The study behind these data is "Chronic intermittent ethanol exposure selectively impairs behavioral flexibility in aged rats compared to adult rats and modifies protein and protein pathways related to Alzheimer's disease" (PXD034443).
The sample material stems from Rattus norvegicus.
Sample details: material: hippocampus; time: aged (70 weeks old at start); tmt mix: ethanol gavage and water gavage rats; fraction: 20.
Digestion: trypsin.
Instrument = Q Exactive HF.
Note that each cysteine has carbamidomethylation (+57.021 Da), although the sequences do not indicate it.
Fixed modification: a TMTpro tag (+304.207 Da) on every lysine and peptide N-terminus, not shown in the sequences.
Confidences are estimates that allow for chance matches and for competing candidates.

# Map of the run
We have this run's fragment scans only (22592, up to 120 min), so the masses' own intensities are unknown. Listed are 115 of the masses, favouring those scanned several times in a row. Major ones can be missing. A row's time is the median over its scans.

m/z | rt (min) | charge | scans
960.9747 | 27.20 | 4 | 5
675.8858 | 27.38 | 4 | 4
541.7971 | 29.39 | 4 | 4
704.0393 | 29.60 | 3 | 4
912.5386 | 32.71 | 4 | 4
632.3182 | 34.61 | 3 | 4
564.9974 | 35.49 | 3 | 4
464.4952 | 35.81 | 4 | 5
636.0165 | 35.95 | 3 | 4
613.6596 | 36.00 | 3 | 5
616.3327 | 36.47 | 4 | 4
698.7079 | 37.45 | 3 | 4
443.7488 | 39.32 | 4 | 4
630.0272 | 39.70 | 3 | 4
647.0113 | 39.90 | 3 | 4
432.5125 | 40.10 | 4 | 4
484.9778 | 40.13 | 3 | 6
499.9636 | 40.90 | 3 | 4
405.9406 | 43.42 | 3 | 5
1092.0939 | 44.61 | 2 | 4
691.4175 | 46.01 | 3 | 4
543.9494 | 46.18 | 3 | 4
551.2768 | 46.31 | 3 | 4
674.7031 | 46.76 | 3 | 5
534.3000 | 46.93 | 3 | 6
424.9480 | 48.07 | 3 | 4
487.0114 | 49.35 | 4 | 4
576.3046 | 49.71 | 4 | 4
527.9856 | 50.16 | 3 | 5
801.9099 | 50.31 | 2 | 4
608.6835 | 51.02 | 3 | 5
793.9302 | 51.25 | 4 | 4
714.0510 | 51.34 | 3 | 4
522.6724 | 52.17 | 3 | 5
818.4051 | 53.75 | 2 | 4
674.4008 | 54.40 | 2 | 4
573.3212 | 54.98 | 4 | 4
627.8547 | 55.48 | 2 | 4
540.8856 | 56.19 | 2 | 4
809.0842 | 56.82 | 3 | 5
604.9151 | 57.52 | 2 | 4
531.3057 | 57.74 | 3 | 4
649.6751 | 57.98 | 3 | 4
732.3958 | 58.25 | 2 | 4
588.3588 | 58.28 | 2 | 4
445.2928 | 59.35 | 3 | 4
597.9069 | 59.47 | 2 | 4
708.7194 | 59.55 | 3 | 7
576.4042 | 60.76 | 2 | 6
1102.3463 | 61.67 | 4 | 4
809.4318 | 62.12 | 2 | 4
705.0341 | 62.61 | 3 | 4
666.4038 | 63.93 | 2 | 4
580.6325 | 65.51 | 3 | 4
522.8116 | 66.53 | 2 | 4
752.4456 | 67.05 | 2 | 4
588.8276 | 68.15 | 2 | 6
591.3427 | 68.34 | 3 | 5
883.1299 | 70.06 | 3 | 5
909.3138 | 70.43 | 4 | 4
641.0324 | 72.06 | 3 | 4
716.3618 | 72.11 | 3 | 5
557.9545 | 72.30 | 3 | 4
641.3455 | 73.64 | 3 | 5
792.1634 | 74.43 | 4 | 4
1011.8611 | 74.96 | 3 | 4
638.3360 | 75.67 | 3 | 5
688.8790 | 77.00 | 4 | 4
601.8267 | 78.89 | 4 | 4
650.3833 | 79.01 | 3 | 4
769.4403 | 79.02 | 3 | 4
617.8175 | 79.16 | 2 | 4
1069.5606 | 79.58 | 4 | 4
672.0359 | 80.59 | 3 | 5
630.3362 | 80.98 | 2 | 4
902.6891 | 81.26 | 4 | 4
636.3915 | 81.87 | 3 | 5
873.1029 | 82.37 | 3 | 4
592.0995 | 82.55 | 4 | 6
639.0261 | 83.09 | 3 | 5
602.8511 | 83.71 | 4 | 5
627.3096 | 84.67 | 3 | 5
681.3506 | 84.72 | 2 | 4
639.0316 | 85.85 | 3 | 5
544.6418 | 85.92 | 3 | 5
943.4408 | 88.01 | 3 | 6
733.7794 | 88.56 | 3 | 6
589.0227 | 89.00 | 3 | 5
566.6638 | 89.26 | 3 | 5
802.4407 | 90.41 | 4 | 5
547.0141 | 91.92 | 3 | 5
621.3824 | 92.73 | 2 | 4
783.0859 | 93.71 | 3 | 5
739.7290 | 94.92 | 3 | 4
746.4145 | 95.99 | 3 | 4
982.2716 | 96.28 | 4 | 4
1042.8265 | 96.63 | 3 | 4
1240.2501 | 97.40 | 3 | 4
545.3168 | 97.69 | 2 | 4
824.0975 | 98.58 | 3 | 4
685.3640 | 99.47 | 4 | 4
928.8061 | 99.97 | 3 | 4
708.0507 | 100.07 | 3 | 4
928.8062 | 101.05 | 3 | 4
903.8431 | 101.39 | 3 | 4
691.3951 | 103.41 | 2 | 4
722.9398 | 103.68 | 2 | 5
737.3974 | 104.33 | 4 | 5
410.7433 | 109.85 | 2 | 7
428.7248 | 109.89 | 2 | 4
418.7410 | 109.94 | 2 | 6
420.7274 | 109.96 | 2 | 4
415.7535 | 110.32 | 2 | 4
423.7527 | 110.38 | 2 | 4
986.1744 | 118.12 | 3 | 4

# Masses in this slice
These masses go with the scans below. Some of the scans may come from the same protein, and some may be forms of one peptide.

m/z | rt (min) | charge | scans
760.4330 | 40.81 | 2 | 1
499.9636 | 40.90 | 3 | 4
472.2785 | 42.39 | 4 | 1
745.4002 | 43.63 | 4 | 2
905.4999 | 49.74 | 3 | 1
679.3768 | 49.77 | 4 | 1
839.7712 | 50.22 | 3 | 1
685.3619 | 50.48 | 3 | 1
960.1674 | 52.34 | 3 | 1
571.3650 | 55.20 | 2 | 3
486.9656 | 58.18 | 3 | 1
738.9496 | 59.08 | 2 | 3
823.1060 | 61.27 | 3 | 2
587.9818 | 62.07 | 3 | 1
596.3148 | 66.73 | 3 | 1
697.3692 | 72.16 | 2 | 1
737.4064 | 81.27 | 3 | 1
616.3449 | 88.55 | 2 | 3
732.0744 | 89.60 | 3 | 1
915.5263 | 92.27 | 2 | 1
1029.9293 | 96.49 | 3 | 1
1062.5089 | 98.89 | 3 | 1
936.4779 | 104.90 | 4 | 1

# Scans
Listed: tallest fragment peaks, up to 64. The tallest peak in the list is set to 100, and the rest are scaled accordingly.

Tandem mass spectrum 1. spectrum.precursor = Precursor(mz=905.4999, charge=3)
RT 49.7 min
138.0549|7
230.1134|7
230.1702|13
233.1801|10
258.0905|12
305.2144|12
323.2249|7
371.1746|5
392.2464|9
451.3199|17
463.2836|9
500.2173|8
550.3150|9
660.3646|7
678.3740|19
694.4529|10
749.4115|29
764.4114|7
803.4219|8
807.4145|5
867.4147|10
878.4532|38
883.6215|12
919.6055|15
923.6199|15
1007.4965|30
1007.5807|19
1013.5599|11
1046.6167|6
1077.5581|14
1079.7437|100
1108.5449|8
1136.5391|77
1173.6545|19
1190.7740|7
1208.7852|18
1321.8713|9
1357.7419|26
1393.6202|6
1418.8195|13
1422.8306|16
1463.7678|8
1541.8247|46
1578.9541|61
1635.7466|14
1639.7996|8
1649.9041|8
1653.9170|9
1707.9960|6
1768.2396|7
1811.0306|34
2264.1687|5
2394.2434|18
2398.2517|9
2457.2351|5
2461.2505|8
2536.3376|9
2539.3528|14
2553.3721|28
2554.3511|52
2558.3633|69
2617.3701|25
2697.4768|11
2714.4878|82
Peaks accounted for: 305.21 -> cleaved tag | 371.17 -> int(PCL) | 392.25 -> b1 | 451.32 -> y1 | 463.28 -> b2 | 500.22 -> int(EPCL) | 550.32 -> b3 | 660.36 -> b4-H2O | 678.37 -> b4 | 749.41 -> b5 | 878.45 -> b6 | 883.62 -> y2 | 1007.50 -> b7 | 1079.74 -> y4 | 1108.54 -> a8 | 1136.54 -> b8 | 1190.77 -> y5-H2O | 1208.79 -> y5 | 1321.87 -> y6 | 1357.74 -> prec^2 | 1393.62 -> b10 | 1578.95 -> y8 | 1635.75 -> b12 | 1708.00 -> y9 | 2264.17 -> b15 | 2714.49 -> prec
Possible peptides:
  SASQAEEEPCLEPVKK [99%]

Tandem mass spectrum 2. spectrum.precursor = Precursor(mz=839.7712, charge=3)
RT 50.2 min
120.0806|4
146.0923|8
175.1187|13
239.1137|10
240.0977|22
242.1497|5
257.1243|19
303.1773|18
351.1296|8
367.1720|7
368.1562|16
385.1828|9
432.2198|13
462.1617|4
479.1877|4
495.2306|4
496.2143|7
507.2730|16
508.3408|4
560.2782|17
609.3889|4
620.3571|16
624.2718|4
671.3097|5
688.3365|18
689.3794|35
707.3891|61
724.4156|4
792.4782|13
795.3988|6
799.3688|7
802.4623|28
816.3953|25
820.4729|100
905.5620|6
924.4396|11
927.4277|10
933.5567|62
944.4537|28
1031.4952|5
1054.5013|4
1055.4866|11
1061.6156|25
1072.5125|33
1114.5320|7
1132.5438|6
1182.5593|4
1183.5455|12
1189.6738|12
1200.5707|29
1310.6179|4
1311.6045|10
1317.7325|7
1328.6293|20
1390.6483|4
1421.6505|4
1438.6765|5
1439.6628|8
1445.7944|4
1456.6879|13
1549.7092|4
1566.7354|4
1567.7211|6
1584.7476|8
Peaks accounted for: 175.12 -> y1 | 242.15 -> int(IQ) | 257.12 -> int(QQ) | 303.18 -> y2 | 385.18 -> int(QQQ) | 432.22 -> y3 | 507.27 -> b2 | 560.28 -> y4 | 620.36 -> b3 | 671.31 -> y5-NH3 | 688.34 -> y5 | 689.38 -> b4-H2O | 707.39 -> b4 | 792.48 -> a5 | 799.37 -> y6-NH3 | 802.46 -> b5-H2O | 816.40 -> y6 | 820.47 -> b5 | 905.56 -> a6 | 927.43 -> y7-NH3 | 933.56 -> b6 | 944.45 -> y7 | 1054.50 -> y8-H2O | 1055.49 -> y8-NH3 | 1061.62 -> b7 | 1072.51 -> y8 | 1182.56 -> y9-H2O | 1183.55 -> y9-NH3 | 1189.67 -> b8 | 1200.57 -> y9 | 1310.62 -> y10-H2O | 1311.60 -> y10-NH3 | 1317.73 -> b9 | 1328.63 -> y10 | 1438.68 -> y11-H2O | 1439.66 -> y11-NH3 | 1445.79 -> b10 | 1456.69 -> y11 | 1566.74 -> y12-H2O | 1567.72 -> y12-NH3 | 1584.75 -> y12
Possible peptides:
  SDLSLIQQQQQQQQQEQR [99%]
Likely also present: SCSGVEFSTSGSSNTDTGK, charge 3, m/z 839.41; its peaks: 508.34 -> y2 | 609.39 -> y3 | 724.42 -> y4 | 795.40 -> b5 | 924.44 -> b6

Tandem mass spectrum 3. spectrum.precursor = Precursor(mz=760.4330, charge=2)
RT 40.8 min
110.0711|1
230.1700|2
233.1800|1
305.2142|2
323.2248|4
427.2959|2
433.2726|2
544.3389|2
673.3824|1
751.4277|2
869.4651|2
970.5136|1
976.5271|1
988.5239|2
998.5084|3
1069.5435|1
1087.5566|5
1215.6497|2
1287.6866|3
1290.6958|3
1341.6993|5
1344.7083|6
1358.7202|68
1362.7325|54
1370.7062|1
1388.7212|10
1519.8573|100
Peaks accounted for: 305.21 -> cleaved tag | 433.27 -> b1 | 673.38 -> y3 | 751.43 -> prec-H2O^2 | 970.51 -> y6-H2O | 988.52 -> y6 | 998.51 -> b6 | 1069.54 -> b7 | 1519.86 -> prec
Possible peptides:
  QVSVEEAK with a sodium ion in place of a proton (+21.982 Da) (unlocalised) [40%]

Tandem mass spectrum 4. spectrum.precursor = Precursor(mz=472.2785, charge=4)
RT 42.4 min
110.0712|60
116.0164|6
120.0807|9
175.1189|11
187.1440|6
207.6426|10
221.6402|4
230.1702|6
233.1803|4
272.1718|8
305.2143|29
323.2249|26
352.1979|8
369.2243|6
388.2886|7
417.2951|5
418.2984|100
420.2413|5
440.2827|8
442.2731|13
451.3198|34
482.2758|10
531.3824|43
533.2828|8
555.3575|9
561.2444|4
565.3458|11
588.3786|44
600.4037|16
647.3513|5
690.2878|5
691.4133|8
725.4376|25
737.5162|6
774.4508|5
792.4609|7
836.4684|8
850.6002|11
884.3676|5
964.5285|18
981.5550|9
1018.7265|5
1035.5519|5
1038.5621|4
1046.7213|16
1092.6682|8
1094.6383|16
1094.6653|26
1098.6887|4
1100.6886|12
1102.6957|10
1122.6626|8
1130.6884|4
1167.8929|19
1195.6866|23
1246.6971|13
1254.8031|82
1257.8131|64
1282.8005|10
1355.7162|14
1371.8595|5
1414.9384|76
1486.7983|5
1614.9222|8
Peaks accounted for: 110.07 -> immonium H | 305.21 -> cleaved tag | 418.30 -> b1 | 451.32 -> y1 | 531.38 -> b2 | 588.38 -> y2 | 691.41 -> b3 | 725.44 -> y3 | 774.45 -> b4-H2O | 792.46 -> b4 | 836.47 -> y4-NH3 | 964.53 -> y5-NH3 | 981.56 -> y5 | 1094.64 -> y6 | 1195.69 -> y7 | 1355.72 -> y8
Possible peptides:
  LLCTIQQHHK [99%]

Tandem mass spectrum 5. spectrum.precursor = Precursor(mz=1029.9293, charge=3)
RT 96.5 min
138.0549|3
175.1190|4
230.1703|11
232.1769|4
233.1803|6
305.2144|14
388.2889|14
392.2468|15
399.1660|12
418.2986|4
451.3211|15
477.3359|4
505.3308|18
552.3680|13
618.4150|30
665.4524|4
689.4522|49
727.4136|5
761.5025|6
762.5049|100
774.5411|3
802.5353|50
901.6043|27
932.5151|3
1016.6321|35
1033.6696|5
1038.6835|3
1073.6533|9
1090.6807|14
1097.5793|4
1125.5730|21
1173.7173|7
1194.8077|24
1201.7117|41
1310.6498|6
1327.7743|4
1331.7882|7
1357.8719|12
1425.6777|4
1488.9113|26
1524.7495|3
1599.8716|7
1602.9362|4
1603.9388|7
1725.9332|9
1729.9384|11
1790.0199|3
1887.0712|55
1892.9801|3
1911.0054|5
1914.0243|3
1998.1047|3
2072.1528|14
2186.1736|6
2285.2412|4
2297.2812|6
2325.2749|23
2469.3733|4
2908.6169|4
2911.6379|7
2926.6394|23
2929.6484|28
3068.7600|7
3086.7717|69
Peaks accounted for: 305.21 -> cleaved tag | 392.25 -> b1 | 399.17 -> int(PWD) | 451.32 -> y1 | 477.34 -> a2 | 505.33 -> b2 | 552.37 -> y2 | 618.42 -> b3 | 665.45 -> y3 | 689.45 -> b4 | 727.41 -> int(MYK) | 762.50 -> y4 | 774.54 -> a5 | 802.54 -> b5 | 901.60 -> b6 | 1016.63 -> b7 | 1073.65 -> b8 | 1125.57 -> int(PWDMYK) | 1173.72 -> a9 | 1194.81 -> y5 | 1201.71 -> b9 | 1357.87 -> y6 | 1488.91 -> y7 | 1599.87 -> b12 | 1603.94 -> y8 | 1790.02 -> y9 | 1887.07 -> y10 | 1998.10 -> y11-NH3 | 2072.15 -> y12
Possible peptides:
  SILALVDGQPWDMYKPLTK [99%]

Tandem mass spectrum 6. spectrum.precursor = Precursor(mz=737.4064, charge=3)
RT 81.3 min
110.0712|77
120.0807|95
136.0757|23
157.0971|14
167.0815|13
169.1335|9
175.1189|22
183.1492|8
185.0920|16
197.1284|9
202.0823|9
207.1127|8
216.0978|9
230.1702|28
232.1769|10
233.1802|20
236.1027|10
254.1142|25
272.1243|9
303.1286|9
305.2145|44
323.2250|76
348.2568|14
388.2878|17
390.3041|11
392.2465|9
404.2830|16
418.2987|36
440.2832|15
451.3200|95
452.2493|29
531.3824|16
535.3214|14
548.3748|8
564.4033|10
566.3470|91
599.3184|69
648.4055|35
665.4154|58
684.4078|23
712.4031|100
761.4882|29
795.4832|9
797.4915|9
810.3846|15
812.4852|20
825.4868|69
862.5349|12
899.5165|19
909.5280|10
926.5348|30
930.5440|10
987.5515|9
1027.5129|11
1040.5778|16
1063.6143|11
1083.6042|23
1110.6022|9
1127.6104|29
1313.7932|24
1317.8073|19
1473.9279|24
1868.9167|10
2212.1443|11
Peaks accounted for: 120.08 -> immonium F | 157.10 -> int(SP-CO) | 167.08 -> int(SP-H2O) | 185.09 -> int(SP) | 202.08 -> int(NS) | 216.10 -> int(TN) | 254.11 -> int(SPS-H2O) | 272.12 -> int(SPS) | 303.13 -> int(TNS) | 305.21 -> cleaved tag | 451.32 -> y1 | 452.25 -> b1 | 535.32 -> b2-CH4SO | 566.35 -> y2 | 599.32 -> b2 | 648.41 -> b3-CH4SO | 665.42 -> y3 | 684.41 -> a3 | 712.40 -> b3 | 761.49 -> b4-CH4SO | 797.49 -> a4 | 812.49 -> y4 | 825.49 -> b4 | 862.53 -> b5-CH4SO | 899.52 -> y5 | 926.53 -> b5 | 1040.58 -> b6 | 1063.61 -> b7-CH4SO | 1083.60 -> y7 | 1127.61 -> b7
Possible peptides:
  M(ox)FLITNSPSSFVDK [99%]

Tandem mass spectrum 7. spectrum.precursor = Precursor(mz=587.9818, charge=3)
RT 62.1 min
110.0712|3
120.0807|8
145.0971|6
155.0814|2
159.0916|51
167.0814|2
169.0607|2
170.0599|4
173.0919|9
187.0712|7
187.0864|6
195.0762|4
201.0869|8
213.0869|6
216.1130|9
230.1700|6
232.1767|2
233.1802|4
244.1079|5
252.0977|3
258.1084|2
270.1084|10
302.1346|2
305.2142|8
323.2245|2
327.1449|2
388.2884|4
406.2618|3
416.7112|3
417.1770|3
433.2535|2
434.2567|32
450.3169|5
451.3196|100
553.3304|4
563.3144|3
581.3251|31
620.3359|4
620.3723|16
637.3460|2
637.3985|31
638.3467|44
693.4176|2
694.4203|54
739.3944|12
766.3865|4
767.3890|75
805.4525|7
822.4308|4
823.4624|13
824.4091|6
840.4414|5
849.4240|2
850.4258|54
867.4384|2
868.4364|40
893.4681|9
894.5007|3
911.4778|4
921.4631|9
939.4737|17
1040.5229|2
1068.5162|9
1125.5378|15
Peaks accounted for: 120.08 -> immonium F | 145.10 -> int(TA-CO) | 155.08 -> int(TA-H2O) | 159.09 -> immonium W | 169.06 -> int(GE-H2O) | 173.09 -> int(TA) | 187.07 -> int(GE) | 201.09 -> int(AE) | 216.11 -> int(GW-CO) | 244.11 -> int(GW) | 258.11 -> int(AEG) | 302.13 -> int(ETA) | 305.21 -> cleaved tag | 406.26 -> a1 | 434.26 -> b1 | 451.32 -> y1 | 553.33 -> a2 | 563.31 -> b2-H2O | 581.33 -> b2 | 620.34 -> b3-H2O | 620.37 -> y2-NH3 | 637.40 -> y2 | 638.35 -> b3 | 694.42 -> y3 | 739.39 -> a4 | 767.39 -> b4 | 805.45 -> y4-H2O | 823.46 -> y4 | 840.44 -> a5 | 850.43 -> b5-H2O | 868.44 -> b5 | 894.50 -> y5 | 911.48 -> a6 | 921.46 -> b6-H2O | 939.47 -> b6 | 1040.52 -> a7 | 1068.52 -> b7 | 1125.54 -> b8
Possible peptides:
  EFGETAEGWK [99%]

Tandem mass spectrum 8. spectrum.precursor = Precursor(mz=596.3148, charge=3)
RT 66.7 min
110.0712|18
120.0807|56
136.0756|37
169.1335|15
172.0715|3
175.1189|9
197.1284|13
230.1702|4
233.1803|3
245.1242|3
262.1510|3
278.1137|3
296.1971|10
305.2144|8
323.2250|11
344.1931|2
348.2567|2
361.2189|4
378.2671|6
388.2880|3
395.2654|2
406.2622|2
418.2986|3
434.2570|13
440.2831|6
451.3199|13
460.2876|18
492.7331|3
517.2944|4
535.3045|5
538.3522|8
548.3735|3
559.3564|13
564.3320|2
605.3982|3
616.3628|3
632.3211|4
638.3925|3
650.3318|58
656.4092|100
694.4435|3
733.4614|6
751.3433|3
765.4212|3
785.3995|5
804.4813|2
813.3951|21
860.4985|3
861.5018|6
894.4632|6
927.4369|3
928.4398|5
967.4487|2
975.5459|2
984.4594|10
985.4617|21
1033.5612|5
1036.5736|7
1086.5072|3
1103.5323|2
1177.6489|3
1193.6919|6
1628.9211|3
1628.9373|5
Peaks accounted for: 120.08 -> immonium F | 136.08 -> immonium Y | 169.13 -> int(PV-CO) | 172.07 -> int(NG) | 175.12 -> y1 | 197.13 -> int(PV) | 245.12 -> y2-NH3 | 262.15 -> y2 | 278.11 -> int(YN) | 296.20 -> int(PVV) | 305.21 -> cleaved tag | 344.19 -> y3-NH3 | 361.22 -> y3 | 395.27 -> int(PVVV) | 406.26 -> a1 | 434.26 -> b1 | 460.29 -> y4 | 517.29 -> b2-H2O | 535.30 -> b2 | 559.36 -> y5 | 632.32 -> b3-H2O | 638.39 -> y6-H2O | 650.33 -> b3 | 656.41 -> y6 | 785.40 -> a4 | 813.40 -> b4 | 860.50 -> y8 | 927.44 -> b5 | 984.46 -> b6
Possible peptides:
  ETDYNGFPVVVSR [99%]

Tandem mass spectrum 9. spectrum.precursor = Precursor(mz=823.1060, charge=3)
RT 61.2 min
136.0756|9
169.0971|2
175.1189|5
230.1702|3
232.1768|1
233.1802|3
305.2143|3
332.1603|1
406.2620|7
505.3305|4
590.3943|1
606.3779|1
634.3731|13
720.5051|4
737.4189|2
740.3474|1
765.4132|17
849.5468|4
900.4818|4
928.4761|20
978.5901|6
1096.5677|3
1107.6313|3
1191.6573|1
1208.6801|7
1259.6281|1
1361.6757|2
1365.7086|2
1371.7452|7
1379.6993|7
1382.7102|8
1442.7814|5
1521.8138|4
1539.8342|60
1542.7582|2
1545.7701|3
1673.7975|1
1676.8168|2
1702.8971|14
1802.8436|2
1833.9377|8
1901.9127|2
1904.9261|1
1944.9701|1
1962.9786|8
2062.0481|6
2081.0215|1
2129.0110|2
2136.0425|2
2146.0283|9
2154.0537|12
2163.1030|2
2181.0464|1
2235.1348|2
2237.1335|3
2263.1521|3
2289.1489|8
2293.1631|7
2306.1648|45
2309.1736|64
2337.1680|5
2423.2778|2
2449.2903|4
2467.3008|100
Peaks accounted for: 136.08 -> immonium Y | 169.10 -> int(PA) | 175.12 -> y1 | 305.21 -> cleaved tag | 332.16 -> int(YPA) | 406.26 -> b1 | 505.33 -> b2 | 590.39 -> y2-NH3 | 606.38 -> a3 | 634.37 -> b3 | 720.51 -> y3 | 737.42 -> a4 | 765.41 -> b4 | 849.55 -> y4 | 900.48 -> a5 | 928.48 -> b5 | 978.59 -> y5 | 1096.57 -> b7 | 1107.63 -> y6 | 1191.66 -> y7-NH3 | 1208.68 -> y7 | 1259.63 -> b8 | 1371.75 -> y8 | 1442.78 -> y9 | 1521.81 -> y10-H2O | 1539.83 -> y10 | 1702.90 -> y11 | 1833.94 -> y12 | 1944.97 -> y13-H2O | 1962.98 -> y13 | 2062.05 -> y14 | 2467.30 -> prec
Possible peptides:
  TVEMYPAYTEEELKR [99%]

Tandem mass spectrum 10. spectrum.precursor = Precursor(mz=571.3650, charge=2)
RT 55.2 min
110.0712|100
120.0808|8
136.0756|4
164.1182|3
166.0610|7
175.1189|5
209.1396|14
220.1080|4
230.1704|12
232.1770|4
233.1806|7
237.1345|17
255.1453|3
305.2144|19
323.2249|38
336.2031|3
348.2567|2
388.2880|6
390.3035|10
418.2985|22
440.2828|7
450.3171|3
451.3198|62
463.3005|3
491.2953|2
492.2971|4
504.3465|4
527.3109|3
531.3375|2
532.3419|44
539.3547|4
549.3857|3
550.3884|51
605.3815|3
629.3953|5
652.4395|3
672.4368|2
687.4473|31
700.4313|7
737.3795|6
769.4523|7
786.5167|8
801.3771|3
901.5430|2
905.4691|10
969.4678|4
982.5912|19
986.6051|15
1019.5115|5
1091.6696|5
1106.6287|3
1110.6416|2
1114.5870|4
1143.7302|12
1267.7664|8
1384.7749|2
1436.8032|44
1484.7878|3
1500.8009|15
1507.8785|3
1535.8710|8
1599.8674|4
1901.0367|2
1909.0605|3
Peaks accounted for: nothing assigned
Possible peptides: unassigned

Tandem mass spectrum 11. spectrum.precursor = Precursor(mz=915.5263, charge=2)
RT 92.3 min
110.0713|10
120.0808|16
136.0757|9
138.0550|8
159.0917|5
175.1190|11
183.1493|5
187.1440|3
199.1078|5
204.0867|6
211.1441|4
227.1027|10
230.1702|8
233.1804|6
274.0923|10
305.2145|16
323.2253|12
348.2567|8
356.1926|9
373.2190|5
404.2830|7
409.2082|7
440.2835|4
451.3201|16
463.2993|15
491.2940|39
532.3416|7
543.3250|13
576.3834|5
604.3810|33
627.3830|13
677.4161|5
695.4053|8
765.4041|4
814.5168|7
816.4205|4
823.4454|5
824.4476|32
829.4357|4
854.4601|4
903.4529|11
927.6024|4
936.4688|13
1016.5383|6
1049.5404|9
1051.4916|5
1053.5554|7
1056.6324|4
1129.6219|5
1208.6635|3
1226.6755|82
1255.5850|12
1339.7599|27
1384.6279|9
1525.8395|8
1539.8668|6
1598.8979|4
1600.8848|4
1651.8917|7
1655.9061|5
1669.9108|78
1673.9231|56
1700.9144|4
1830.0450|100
Peaks accounted for: 159.09 -> immonium W | 175.12 -> y1 | 305.21 -> cleaved tag | 356.19 -> y3-NH3 | 373.22 -> y3 | 463.30 -> a1 | 491.29 -> b1 | 543.33 -> y5 | 576.38 -> a2 | 604.38 -> b2 | 814.52 -> b4 | 816.42 -> y8 | 903.45 -> y9 | 927.60 -> b5 | 1016.54 -> y10 | 1129.62 -> y11 | 1208.66 -> y12-H2O | 1226.68 -> y12 | 1339.76 -> y13 | 1830.05 -> prec
Possible peptides:
  WLPLISGSEGLPTR [99%]

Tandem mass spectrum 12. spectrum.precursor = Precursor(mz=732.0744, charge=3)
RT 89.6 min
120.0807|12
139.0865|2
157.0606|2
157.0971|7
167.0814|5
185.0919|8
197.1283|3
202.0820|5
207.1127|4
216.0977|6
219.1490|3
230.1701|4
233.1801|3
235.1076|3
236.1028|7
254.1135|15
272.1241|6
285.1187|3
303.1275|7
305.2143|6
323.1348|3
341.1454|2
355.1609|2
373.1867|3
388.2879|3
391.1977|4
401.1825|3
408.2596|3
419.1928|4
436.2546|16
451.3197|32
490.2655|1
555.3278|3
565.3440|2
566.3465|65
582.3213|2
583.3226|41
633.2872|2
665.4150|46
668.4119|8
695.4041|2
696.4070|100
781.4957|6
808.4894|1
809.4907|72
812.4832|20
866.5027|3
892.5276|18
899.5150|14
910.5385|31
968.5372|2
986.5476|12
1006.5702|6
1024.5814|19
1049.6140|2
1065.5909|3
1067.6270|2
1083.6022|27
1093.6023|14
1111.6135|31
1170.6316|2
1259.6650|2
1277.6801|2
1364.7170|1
Relative to scan 6, this peptide measures about 16.00 Da lighter. Shared peaks include that scan's y1, y2, y3, y4, y5 and y7. Shifted by that mass: that scan's b1 to 436.25, b2 to 583.32, b3 to 696.41, b4 to 809.49, b5 to 910.54.
Peaks accounted for: 120.08 -> immonium F | 157.10 -> int(SP-CO) | 167.08 -> int(SP-H2O) | 185.09 -> int(SP) | 202.08 -> int(NS) | 207.11 -> int(SF-CO) | 216.10 -> int(TN) | 235.11 -> int(SF) | 254.11 -> int(SPS-H2O) | 272.12 -> int(SPS) | 285.12 -> int(TNS-H2O) | 303.13 -> int(TNS) | 305.21 -> cleaved tag | 408.26 -> a1 | 419.19 -> int(PSSF) | 436.25 -> b1 | 451.32 -> y1 | 555.33 -> a2 | 566.35 -> y2 | 583.32 -> b2 | 633.29 -> int(PSSFVD) | 665.42 -> y3 | 668.41 -> a3 | 696.41 -> b3 | 781.50 -> a4 | 809.49 -> b4 | 812.48 -> y4 | 892.53 -> b5-H2O | 899.52 -> y5 | 910.54 -> b5 | 968.54 -> y6-H2O | 986.55 -> y6 | 1006.57 -> b6-H2O | 1024.58 -> b6 | 1065.59 -> y7-H2O | 1083.60 -> y7 | 1093.60 -> b7-H2O | 1111.61 -> b7 | 1170.63 -> y8 | 1277.68 -> b9-H2O | 1364.72 -> b10-H2O
Possible peptides:
  MFLITNSPSSFVDK [99%]

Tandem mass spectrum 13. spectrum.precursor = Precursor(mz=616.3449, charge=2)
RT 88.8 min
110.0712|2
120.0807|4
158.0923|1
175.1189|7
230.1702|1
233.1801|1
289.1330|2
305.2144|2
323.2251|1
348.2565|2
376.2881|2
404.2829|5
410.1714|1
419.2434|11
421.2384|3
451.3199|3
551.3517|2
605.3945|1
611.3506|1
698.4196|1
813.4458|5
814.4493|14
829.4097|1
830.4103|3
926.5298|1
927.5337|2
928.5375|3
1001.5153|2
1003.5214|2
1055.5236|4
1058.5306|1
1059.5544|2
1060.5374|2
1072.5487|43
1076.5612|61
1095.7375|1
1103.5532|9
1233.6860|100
Peaks accounted for: 120.08 -> immonium F | 158.09 -> y1-NH3 | 175.12 -> y1 | 289.13 -> y2-NH3 | 305.21 -> cleaved tag | 376.29 -> a1 | 404.28 -> b1 | 419.24 -> y3 | 551.35 -> b2 | 698.42 -> b3 | 813.45 -> b4 | 926.53 -> b5
Possible peptides:
  VFFDLMR [90%]

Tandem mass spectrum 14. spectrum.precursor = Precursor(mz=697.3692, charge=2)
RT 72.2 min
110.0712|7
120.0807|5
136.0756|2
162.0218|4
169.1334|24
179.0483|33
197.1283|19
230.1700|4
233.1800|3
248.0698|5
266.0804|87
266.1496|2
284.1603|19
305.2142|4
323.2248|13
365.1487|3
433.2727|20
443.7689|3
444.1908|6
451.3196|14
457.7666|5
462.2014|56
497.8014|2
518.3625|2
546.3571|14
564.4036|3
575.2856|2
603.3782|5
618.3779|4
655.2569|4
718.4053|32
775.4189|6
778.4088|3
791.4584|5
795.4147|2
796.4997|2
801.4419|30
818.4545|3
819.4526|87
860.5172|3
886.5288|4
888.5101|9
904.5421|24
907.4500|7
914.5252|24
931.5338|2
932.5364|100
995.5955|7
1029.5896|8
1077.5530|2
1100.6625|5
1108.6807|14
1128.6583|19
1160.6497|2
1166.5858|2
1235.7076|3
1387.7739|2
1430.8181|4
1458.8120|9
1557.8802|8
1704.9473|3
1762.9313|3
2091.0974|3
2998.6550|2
Peaks accounted for: 169.13 -> int(PV-CO) | 179.05 -> y1 | 197.13 -> int(PV) | 248.07 -> y2-H2O | 266.08 -> y2 | 266.15 -> int(PVS-H2O) | 284.16 -> int(PVS) | 305.21 -> cleaved tag | 365.15 -> y3 | 433.27 -> b1 | 444.19 -> y4-H2O | 462.20 -> y4 | 518.36 -> a2 | 546.36 -> b2 | 575.29 -> y5 | 603.38 -> b3 | 718.41 -> b4 | 791.46 -> a5 | 801.44 -> b5-H2O | 819.45 -> b5 | 904.54 -> a6 | 914.53 -> b6-H2O | 932.54 -> b6 | 1029.59 -> b7 | 1100.66 -> a8 | 1128.66 -> b8
Possible peptides:
  QIGDTLPVSC [99%]

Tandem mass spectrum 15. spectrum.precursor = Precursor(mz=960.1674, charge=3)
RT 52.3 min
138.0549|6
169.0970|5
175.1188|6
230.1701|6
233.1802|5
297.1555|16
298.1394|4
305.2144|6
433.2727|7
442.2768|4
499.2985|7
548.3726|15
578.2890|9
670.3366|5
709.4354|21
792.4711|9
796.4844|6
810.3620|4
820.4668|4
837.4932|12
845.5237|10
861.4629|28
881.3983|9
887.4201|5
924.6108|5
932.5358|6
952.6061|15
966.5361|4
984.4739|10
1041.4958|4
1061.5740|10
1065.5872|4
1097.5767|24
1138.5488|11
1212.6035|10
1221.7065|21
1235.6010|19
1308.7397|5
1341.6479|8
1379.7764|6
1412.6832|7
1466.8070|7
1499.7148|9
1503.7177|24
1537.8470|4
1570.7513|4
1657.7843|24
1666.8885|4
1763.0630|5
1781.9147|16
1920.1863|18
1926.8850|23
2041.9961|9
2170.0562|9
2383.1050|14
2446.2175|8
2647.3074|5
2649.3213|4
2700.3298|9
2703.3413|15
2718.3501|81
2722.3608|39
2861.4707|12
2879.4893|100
Peaks accounted for: 175.12 -> y1 | 305.21 -> cleaved tag | 433.27 -> b1 | 442.28 -> y4 | 499.30 -> y5 | 709.44 -> y7 | 820.47 -> y8-NH3 | 837.49 -> y8 | 924.61 -> a3 | 952.61 -> b3 | 966.54 -> y9 | 1097.58 -> y10 | 1212.60 -> y11 | 1221.71 -> b6 | 1308.74 -> b7 | 1341.65 -> y12 | 1379.78 -> b8 | 1412.68 -> y13 | 1466.81 -> b9 | 1499.71 -> y14 | 1537.85 -> b10 | 1570.75 -> y15 | 1657.78 -> y16 | 1666.89 -> b11 | 1781.91 -> b12 | 1926.89 -> y19 | 2042.00 -> b14 | 2170.06 -> b15 | 2446.22 -> y21
Possible peptides:
  QSKPGDSASAEDMEQPLGPGLR [99%]

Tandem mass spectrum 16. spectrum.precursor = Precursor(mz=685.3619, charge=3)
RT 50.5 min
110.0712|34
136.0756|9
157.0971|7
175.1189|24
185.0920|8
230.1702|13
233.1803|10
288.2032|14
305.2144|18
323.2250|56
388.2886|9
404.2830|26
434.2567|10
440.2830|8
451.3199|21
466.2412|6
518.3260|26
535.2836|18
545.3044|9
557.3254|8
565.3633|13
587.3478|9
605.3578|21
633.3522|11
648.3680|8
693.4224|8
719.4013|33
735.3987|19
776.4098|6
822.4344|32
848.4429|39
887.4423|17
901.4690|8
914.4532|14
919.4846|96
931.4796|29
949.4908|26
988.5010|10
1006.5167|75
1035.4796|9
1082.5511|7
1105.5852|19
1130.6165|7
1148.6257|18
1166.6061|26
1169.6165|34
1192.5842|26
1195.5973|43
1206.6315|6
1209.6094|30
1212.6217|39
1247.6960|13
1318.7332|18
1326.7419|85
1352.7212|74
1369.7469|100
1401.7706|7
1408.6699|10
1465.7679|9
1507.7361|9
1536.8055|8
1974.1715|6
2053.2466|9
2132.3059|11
Peaks accounted for: 175.12 -> y1 | 305.21 -> cleaved tag | 404.28 -> b1 | 518.33 -> b2 | 535.28 -> y5 | 587.35 -> b3-H2O | 605.36 -> b3 | 648.37 -> y6 | 719.40 -> b4 | 735.40 -> y7 | 822.43 -> y8 | 848.44 -> b5 | 901.47 -> y9-H2O | 919.48 -> y9 | 931.48 -> b6-H2O | 949.49 -> b6 | 988.50 -> y10-H2O | 1006.52 -> y10 | 1105.59 -> y11 | 1206.63 -> y12
Possible peptides:
  VNSNETVSPSSLSSSVR [99%]

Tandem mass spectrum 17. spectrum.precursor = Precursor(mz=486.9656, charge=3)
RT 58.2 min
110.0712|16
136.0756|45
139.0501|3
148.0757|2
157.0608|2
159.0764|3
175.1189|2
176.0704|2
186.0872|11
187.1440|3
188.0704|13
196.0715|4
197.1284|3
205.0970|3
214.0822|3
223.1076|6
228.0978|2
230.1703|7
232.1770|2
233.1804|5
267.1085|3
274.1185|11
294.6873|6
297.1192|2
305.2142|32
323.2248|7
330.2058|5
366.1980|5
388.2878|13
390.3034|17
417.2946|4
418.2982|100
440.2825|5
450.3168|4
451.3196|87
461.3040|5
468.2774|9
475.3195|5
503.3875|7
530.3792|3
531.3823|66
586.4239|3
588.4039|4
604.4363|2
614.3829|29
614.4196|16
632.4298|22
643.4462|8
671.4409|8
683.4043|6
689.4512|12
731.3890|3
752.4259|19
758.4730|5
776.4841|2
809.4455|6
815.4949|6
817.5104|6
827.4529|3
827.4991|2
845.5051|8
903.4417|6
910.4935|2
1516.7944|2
Peaks accounted for: 136.08 -> immonium Y | 139.05 -> int(SS(-h2o)-H2O) | 157.06 -> int(SS(-h2o)) | 159.08 -> int(TG) | 196.07 -> int(GSS(-h2o)-H2O) | 214.08 -> int(GSS(-h2o)) | 305.21 -> cleaved tag | 390.30 -> a1 | 418.30 -> b1 | 451.32 -> y1 | 503.39 -> a2 | 531.38 -> b2 | 604.44 -> a3 | 614.38 -> y2 | 614.42 -> b3-H2O | 632.43 -> b3 | 671.44 -> b4-H2O | 683.40 -> y3 | 689.45 -> b4 | 752.43 -> y4-H2O | 758.47 -> b5-H2O | 776.48 -> b5 | 809.45 -> y5-H2O | 817.51 -> a6 | 827.45 -> y5 | 827.50 -> b6-H2O | 845.51 -> b6 | 910.49 -> y6-H2O
Possible peptides:
  LLTGSS(-h2o)YK [90%]

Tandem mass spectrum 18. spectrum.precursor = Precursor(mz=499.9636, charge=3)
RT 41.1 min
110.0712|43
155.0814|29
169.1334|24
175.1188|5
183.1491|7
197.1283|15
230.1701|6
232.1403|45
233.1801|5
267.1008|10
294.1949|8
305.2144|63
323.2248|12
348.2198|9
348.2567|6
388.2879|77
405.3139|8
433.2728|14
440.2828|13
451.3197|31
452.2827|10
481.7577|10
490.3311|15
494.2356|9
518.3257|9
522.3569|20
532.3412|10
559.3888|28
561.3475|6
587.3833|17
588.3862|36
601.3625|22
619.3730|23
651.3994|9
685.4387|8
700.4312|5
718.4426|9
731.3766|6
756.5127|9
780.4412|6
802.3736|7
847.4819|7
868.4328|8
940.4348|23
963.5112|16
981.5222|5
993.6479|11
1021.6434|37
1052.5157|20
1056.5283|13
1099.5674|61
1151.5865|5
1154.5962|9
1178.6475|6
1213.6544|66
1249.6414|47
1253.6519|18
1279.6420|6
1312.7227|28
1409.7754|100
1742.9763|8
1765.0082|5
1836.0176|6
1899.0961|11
Peaks accounted for: 305.21 -> cleaved tag | 433.27 -> b1 | 451.32 -> y1 | 522.36 -> y2 | 532.34 -> b2 | 601.36 -> b3-H2O | 619.37 -> b3 | 651.40 -> y3 | 700.43 -> b4-H2O | 718.44 -> b4 | 780.44 -> y4 | 847.48 -> b5
Possible peptides:
  QVSVEEAK [90%]

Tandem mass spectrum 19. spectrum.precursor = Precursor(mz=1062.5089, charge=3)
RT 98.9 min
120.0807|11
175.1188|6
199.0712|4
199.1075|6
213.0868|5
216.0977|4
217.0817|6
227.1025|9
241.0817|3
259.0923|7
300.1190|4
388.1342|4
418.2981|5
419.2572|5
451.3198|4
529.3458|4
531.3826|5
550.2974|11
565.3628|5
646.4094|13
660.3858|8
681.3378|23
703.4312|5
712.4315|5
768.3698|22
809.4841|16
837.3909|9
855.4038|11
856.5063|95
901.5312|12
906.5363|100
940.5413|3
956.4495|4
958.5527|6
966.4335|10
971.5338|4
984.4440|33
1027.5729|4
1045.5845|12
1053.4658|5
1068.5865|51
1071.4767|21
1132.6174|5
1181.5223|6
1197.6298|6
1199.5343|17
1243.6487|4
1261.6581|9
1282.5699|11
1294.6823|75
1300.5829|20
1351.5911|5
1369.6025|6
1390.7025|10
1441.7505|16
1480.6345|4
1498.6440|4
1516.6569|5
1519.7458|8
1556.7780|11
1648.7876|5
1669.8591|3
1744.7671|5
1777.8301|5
Peaks accounted for: 120.08 -> immonium F | 175.12 -> y1 | 199.07 -> int(SE-H2O) | 199.11 -> int(PE-CO) | 213.09 -> int(PD) | 216.10 -> int(SQ) | 217.08 -> int(SE) | 227.10 -> int(PE) | 419.26 -> b1 | 529.35 -> y4 | 550.30 -> b2 | 660.39 -> y5 | 681.34 -> b3 | 768.37 -> b4 | 837.39 -> b5-H2O | 855.40 -> b5 | 856.51 -> y7 | 956.45 -> a6 | 966.43 -> b6-H2O | 971.53 -> y8 | 984.44 -> b6 | 1053.47 -> b7-H2O | 1068.59 -> y9 | 1071.48 -> b7 | 1181.52 -> b8-H2O | 1197.63 -> y10 | 1199.53 -> b8 | 1282.57 -> b9-H2O | 1294.68 -> y11 | 1300.58 -> b9 | 1369.60 -> b10-H2O | 1441.75 -> y12 | 1498.64 -> b11-H2O | 1516.66 -> b11 | 1556.78 -> y13 | 1669.86 -> y14 | 1744.77 -> b13
Possible peptides:
  NMMSSESQTSELDFPEPDPVMQLLR [99%]

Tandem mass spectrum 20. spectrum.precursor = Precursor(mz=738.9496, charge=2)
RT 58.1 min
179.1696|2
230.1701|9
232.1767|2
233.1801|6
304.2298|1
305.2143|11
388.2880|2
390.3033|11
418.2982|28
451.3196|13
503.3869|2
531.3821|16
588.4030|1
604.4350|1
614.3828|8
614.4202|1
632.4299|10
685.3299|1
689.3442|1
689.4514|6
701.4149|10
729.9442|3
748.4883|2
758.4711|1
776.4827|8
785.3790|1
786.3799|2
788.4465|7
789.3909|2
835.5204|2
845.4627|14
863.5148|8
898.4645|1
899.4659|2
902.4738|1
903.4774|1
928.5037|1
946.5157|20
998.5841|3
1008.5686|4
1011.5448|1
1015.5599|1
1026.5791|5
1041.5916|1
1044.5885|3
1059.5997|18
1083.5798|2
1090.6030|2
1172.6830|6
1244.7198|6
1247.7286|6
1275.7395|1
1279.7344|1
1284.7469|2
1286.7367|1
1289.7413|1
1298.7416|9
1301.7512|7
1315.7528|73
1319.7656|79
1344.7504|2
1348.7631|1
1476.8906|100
Against scan 17, the neutral mass is about 18.01 Da heavier. Shared peaks include that scan's b1, b2, b3, b4, b5, y1 and y2. Shifted by that mass: that scan's b6 to 863.51, y3 to 701.41, y5 to 845.46.
Peaks accounted for: 305.21 -> cleaved tag | 390.30 -> a1 | 418.30 -> b1 | 451.32 -> y1 | 503.39 -> a2 | 531.38 -> b2 | 604.44 -> a3 | 614.38 -> y2 | 614.42 -> b3-H2O | 632.43 -> b3 | 689.45 -> b4 | 701.41 -> y3 | 729.94 -> prec-H2O^2 | 748.49 -> a5 | 758.47 -> b5-H2O | 776.48 -> b5 | 788.45 -> y4 | 835.52 -> a6 | 845.46 -> y5 | 863.51 -> b6 | 928.50 -> y6-H2O | 946.52 -> y6 | 998.58 -> a7 | 1008.57 -> b7-H2O | 1026.58 -> b7 | 1041.59 -> y7-H2O | 1059.60 -> y7 | 1476.89 -> prec
Possible peptides:
  LLTGSSYK [99%]

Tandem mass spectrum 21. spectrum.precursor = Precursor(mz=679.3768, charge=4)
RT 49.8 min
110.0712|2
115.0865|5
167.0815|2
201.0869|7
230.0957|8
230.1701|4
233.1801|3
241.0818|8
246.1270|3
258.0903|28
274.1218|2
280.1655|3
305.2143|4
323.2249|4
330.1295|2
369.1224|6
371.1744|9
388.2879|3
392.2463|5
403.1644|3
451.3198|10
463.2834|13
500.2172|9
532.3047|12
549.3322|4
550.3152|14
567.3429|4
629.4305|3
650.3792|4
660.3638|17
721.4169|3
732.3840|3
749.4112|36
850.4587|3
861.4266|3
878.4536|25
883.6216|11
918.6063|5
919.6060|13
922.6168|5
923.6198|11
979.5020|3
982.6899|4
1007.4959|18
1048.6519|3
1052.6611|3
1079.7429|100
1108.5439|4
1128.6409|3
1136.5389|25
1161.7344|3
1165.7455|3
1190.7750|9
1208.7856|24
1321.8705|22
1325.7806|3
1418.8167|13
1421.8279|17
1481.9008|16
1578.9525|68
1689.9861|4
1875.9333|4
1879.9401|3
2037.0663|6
Same neutral mass as scan 1, at another charge and at about the same time. Recurring here: scan 1's b7, b8, y1, y2, y4, y5, y6 and y8.
Peaks accounted for: 201.09 -> int(AE) | 230.10 -> int(PC-CO) | 246.13 -> int(CL-CO) | 258.09 -> int(PC) | 274.12 -> int(CL) | 305.21 -> cleaved tag | 330.13 -> int(AEE) | 371.17 -> int(PCL) | 392.25 -> b1 | 403.16 -> int(CLE) | 451.32 -> y1 | 463.28 -> b2 | 500.22 -> int(EPCL) | 532.30 -> b3-H2O | 550.32 -> b3 | 629.43 -> int(PVK) | 660.36 -> b4-H2O | 721.42 -> a5 | 732.38 -> b5-NH3 | 749.41 -> b5 | 850.46 -> a6 | 861.43 -> b6-NH3 | 878.45 -> b6 | 883.62 -> y2 | 979.50 -> a7 | 982.69 -> y3 | 1007.50 -> b7 | 1079.74 -> y4 | 1108.54 -> a8 | 1136.54 -> b8 | 1190.78 -> y5-H2O | 1208.79 -> y5 | 1321.87 -> y6 | 1481.90 -> y7 | 1578.95 -> y8 | 1689.99 -> y9-H2O
Possible peptides:
  SASQAEEEPCLEPVKK [99%]

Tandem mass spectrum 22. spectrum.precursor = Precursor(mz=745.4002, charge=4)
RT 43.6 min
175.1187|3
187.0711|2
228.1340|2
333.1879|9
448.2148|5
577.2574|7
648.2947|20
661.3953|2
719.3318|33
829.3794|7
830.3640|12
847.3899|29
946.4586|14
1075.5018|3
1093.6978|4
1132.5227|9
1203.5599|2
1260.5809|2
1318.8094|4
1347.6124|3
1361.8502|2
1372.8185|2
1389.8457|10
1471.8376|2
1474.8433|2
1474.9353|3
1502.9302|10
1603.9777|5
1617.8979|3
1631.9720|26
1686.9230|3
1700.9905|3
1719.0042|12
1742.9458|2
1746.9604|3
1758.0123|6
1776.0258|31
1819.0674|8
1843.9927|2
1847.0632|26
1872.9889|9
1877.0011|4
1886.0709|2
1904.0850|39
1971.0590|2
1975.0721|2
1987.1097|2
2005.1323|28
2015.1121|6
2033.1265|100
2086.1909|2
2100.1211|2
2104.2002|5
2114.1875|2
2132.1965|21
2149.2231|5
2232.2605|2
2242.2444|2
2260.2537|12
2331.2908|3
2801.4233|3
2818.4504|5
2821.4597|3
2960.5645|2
Peaks accounted for: 175.12 -> y1 | 187.07 -> int(GE) | 228.13 -> int(VQ) | 333.19 -> y3 | 448.21 -> y4 | 577.26 -> y5 | 648.29 -> y6 | 661.40 -> b3 | 719.33 -> y7 | 829.38 -> y8-H2O | 830.36 -> y8-NH3 | 847.39 -> y8 | 946.46 -> y9 | 1075.50 -> y10 | 1093.70 -> b4 | 1132.52 -> y11 | 1203.56 -> y12 | 1260.58 -> y13 | 1318.81 -> b7 | 1347.61 -> y14 | 1361.85 -> a8 | 1372.82 -> b8-NH3 | 1389.85 -> b8 | 1474.94 -> a9 | 1502.93 -> b9 | 1603.98 -> a10 | 1631.97 -> b10 | 1700.99 -> b11-H2O | 1719.00 -> b11 | 1758.01 -> b12-H2O | 1776.03 -> b12 | 1819.07 -> a13 | 1847.06 -> b13 | 1886.07 -> b14-H2O | 1904.09 -> b14 | 2005.13 -> a15 | 2015.11 -> b15-H2O | 2033.13 -> b15 | 2104.20 -> a16 | 2114.19 -> b16-H2O | 2132.20 -> b16 | 2232.26 -> a17 | 2242.24 -> b17-H2O | 2260.25 -> b17 | 2331.29 -> b18
Possible peptides:
  RAEKPGAALESGAGEVQAAEDASR [99%]

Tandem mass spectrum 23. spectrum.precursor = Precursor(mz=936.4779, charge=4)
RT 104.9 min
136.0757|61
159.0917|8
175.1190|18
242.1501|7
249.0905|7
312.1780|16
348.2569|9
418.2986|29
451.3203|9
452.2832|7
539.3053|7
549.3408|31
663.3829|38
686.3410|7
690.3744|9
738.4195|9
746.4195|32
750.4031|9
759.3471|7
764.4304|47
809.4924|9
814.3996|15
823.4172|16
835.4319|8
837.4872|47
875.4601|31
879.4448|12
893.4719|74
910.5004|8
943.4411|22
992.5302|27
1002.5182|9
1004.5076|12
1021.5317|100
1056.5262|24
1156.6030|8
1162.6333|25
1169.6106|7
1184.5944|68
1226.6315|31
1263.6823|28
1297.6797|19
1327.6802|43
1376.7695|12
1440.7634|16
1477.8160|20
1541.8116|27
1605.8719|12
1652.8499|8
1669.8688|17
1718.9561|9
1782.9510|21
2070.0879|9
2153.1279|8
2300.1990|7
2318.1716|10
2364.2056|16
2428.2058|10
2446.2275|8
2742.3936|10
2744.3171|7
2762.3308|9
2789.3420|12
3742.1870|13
Peaks accounted for: 136.08 -> immonium Y | 159.09 -> immonium W | 175.12 -> y1 | 242.15 -> int(IQ) | 249.09 -> int(TM(ox)) | 312.18 -> y2 | 418.30 -> b1 | 539.31 -> y4 | 549.34 -> b2 | 663.38 -> b3 | 686.34 -> y5 | 746.42 -> b4-H2O | 750.40 -> y6-CH4SO | 764.43 -> b4 | 814.40 -> y6 | 835.43 -> y14^2 | 875.46 -> b5-H2O | 879.44 -> y7-CH4SO | 893.47 -> b5 | 943.44 -> y7 | 992.53 -> y8-CH4SO | 1004.51 -> b6-NH3 | 1021.53 -> b6 | 1056.53 -> y8 | 1156.60 -> a7 | 1162.63 -> y10-CH4SO | 1169.61 -> y9 | 1184.59 -> b7 | 1226.63 -> y10 | 1263.68 -> y11-CH4SO | 1297.68 -> b8 | 1327.68 -> y11 | 1376.77 -> y12-CH4SO | 1440.76 -> y12 | 1477.82 -> y13-CH4SO | 1541.81 -> y13 | 1605.87 -> y14-CH4SO | 1652.85 -> y14-NH3 | 1669.87 -> y14 | 1718.96 -> y15-CH4SO | 1782.95 -> y15 | 2070.09 -> y17 | 2153.13 -> y18-CH4SO | 2318.17 -> y19 | 2428.21 -> y20-H2O | 2446.23 -> y20
Possible peptides:
  IMNTEQYIQTM(ox)TWLQTLTGLLEQM(ox)QVHR [99%]

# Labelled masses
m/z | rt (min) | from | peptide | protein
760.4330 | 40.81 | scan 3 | QVSVEEAK with a sodium ion in place of a proton (+21.982 Da); the site is not settled (only a guess) | Rala, if the peptide is right
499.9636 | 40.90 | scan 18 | QVSVEEAK | Rala
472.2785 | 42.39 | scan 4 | LLCTIQQHHK | Gemin5
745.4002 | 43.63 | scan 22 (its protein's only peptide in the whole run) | RAEKPGAALESGAGEVQAAEDASR | Amer2 (rests on one peptide)
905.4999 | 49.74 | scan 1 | SASQAEEEPCLEPVKK | Cacnb2
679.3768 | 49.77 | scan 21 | SASQAEEEPCLEPVKK | Cacnb2
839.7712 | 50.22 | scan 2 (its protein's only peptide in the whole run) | SDLSLIQQQQQQQQQEQR | Fam171b (rests on one peptide)
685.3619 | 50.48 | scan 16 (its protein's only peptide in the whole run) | VNSNETVSPSSLSSSVR | Usp53 (rests on one peptide)
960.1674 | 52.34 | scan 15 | QSKPGDSASAEDMEQPLGPGLR | Gemin5
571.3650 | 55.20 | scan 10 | not assigned | -
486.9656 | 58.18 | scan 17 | LLTGSS(-h2o)YK | Cnrip1
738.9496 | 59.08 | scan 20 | LLTGSSYK | Cnrip1
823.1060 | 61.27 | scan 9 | TVEMYPAYTEEELKR | Nucb1
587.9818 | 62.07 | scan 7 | EFGETAEGWK | Nucb1
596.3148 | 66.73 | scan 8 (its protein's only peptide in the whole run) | ETDYNGFPVVVSR | Clcn4 (rests on one peptide)
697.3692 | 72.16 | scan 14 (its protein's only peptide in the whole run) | QIGDTLPVSC | Alcam (rests on one peptide)
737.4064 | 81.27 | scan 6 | M(ox)FLITNSPSSFVDK | Nt5dc3
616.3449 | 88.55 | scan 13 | VFFDLMR | Rala (or a close relative)
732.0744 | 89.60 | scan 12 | MFLITNSPSSFVDK | Nt5dc3
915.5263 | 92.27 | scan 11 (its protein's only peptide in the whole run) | WLPLISGSEGLPTR | Engase (rests on one peptide)
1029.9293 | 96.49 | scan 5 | SILALVDGQPWDMYKPLTK | Mrpl39
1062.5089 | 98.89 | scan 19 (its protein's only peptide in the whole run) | NMMSSESQTSELDFPEPDPVMQLLR | Ccdc136 (rests on one peptide)
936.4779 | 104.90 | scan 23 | IMNTEQYIQTM(ox)TWLQTLTGLLEQM(ox)QVHR | Nt5dc3

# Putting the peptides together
- Scans 4 and 15: 2 peptides of Gem-associated protein 5 (Gemin5, D3ZGD0). These scans cover residues 570-579 and 1313-1334 of its 1498 residues.
- Scans 6, 12 and 23: 2 peptides of 5'-nucleotidase domain containing 3 (Nt5dc3, D3ZAI6). These scans cover residues 293-306 and 417-444 of its 546 residues.
- Scans 7 and 9: 2 peptides of Nucleobindin-1 (Nucb1, Q63083). These scans cover residues 324-348 of its 459 residues.
- Scans 13 and 18: 2 peptides of Ras-related protein Ral-A (Rala, P63322). These scans cover residues 136-143 and 167-173 of its 206 residues. 1 of the peptides could also come from a close relative. Scan 3 may belong here too.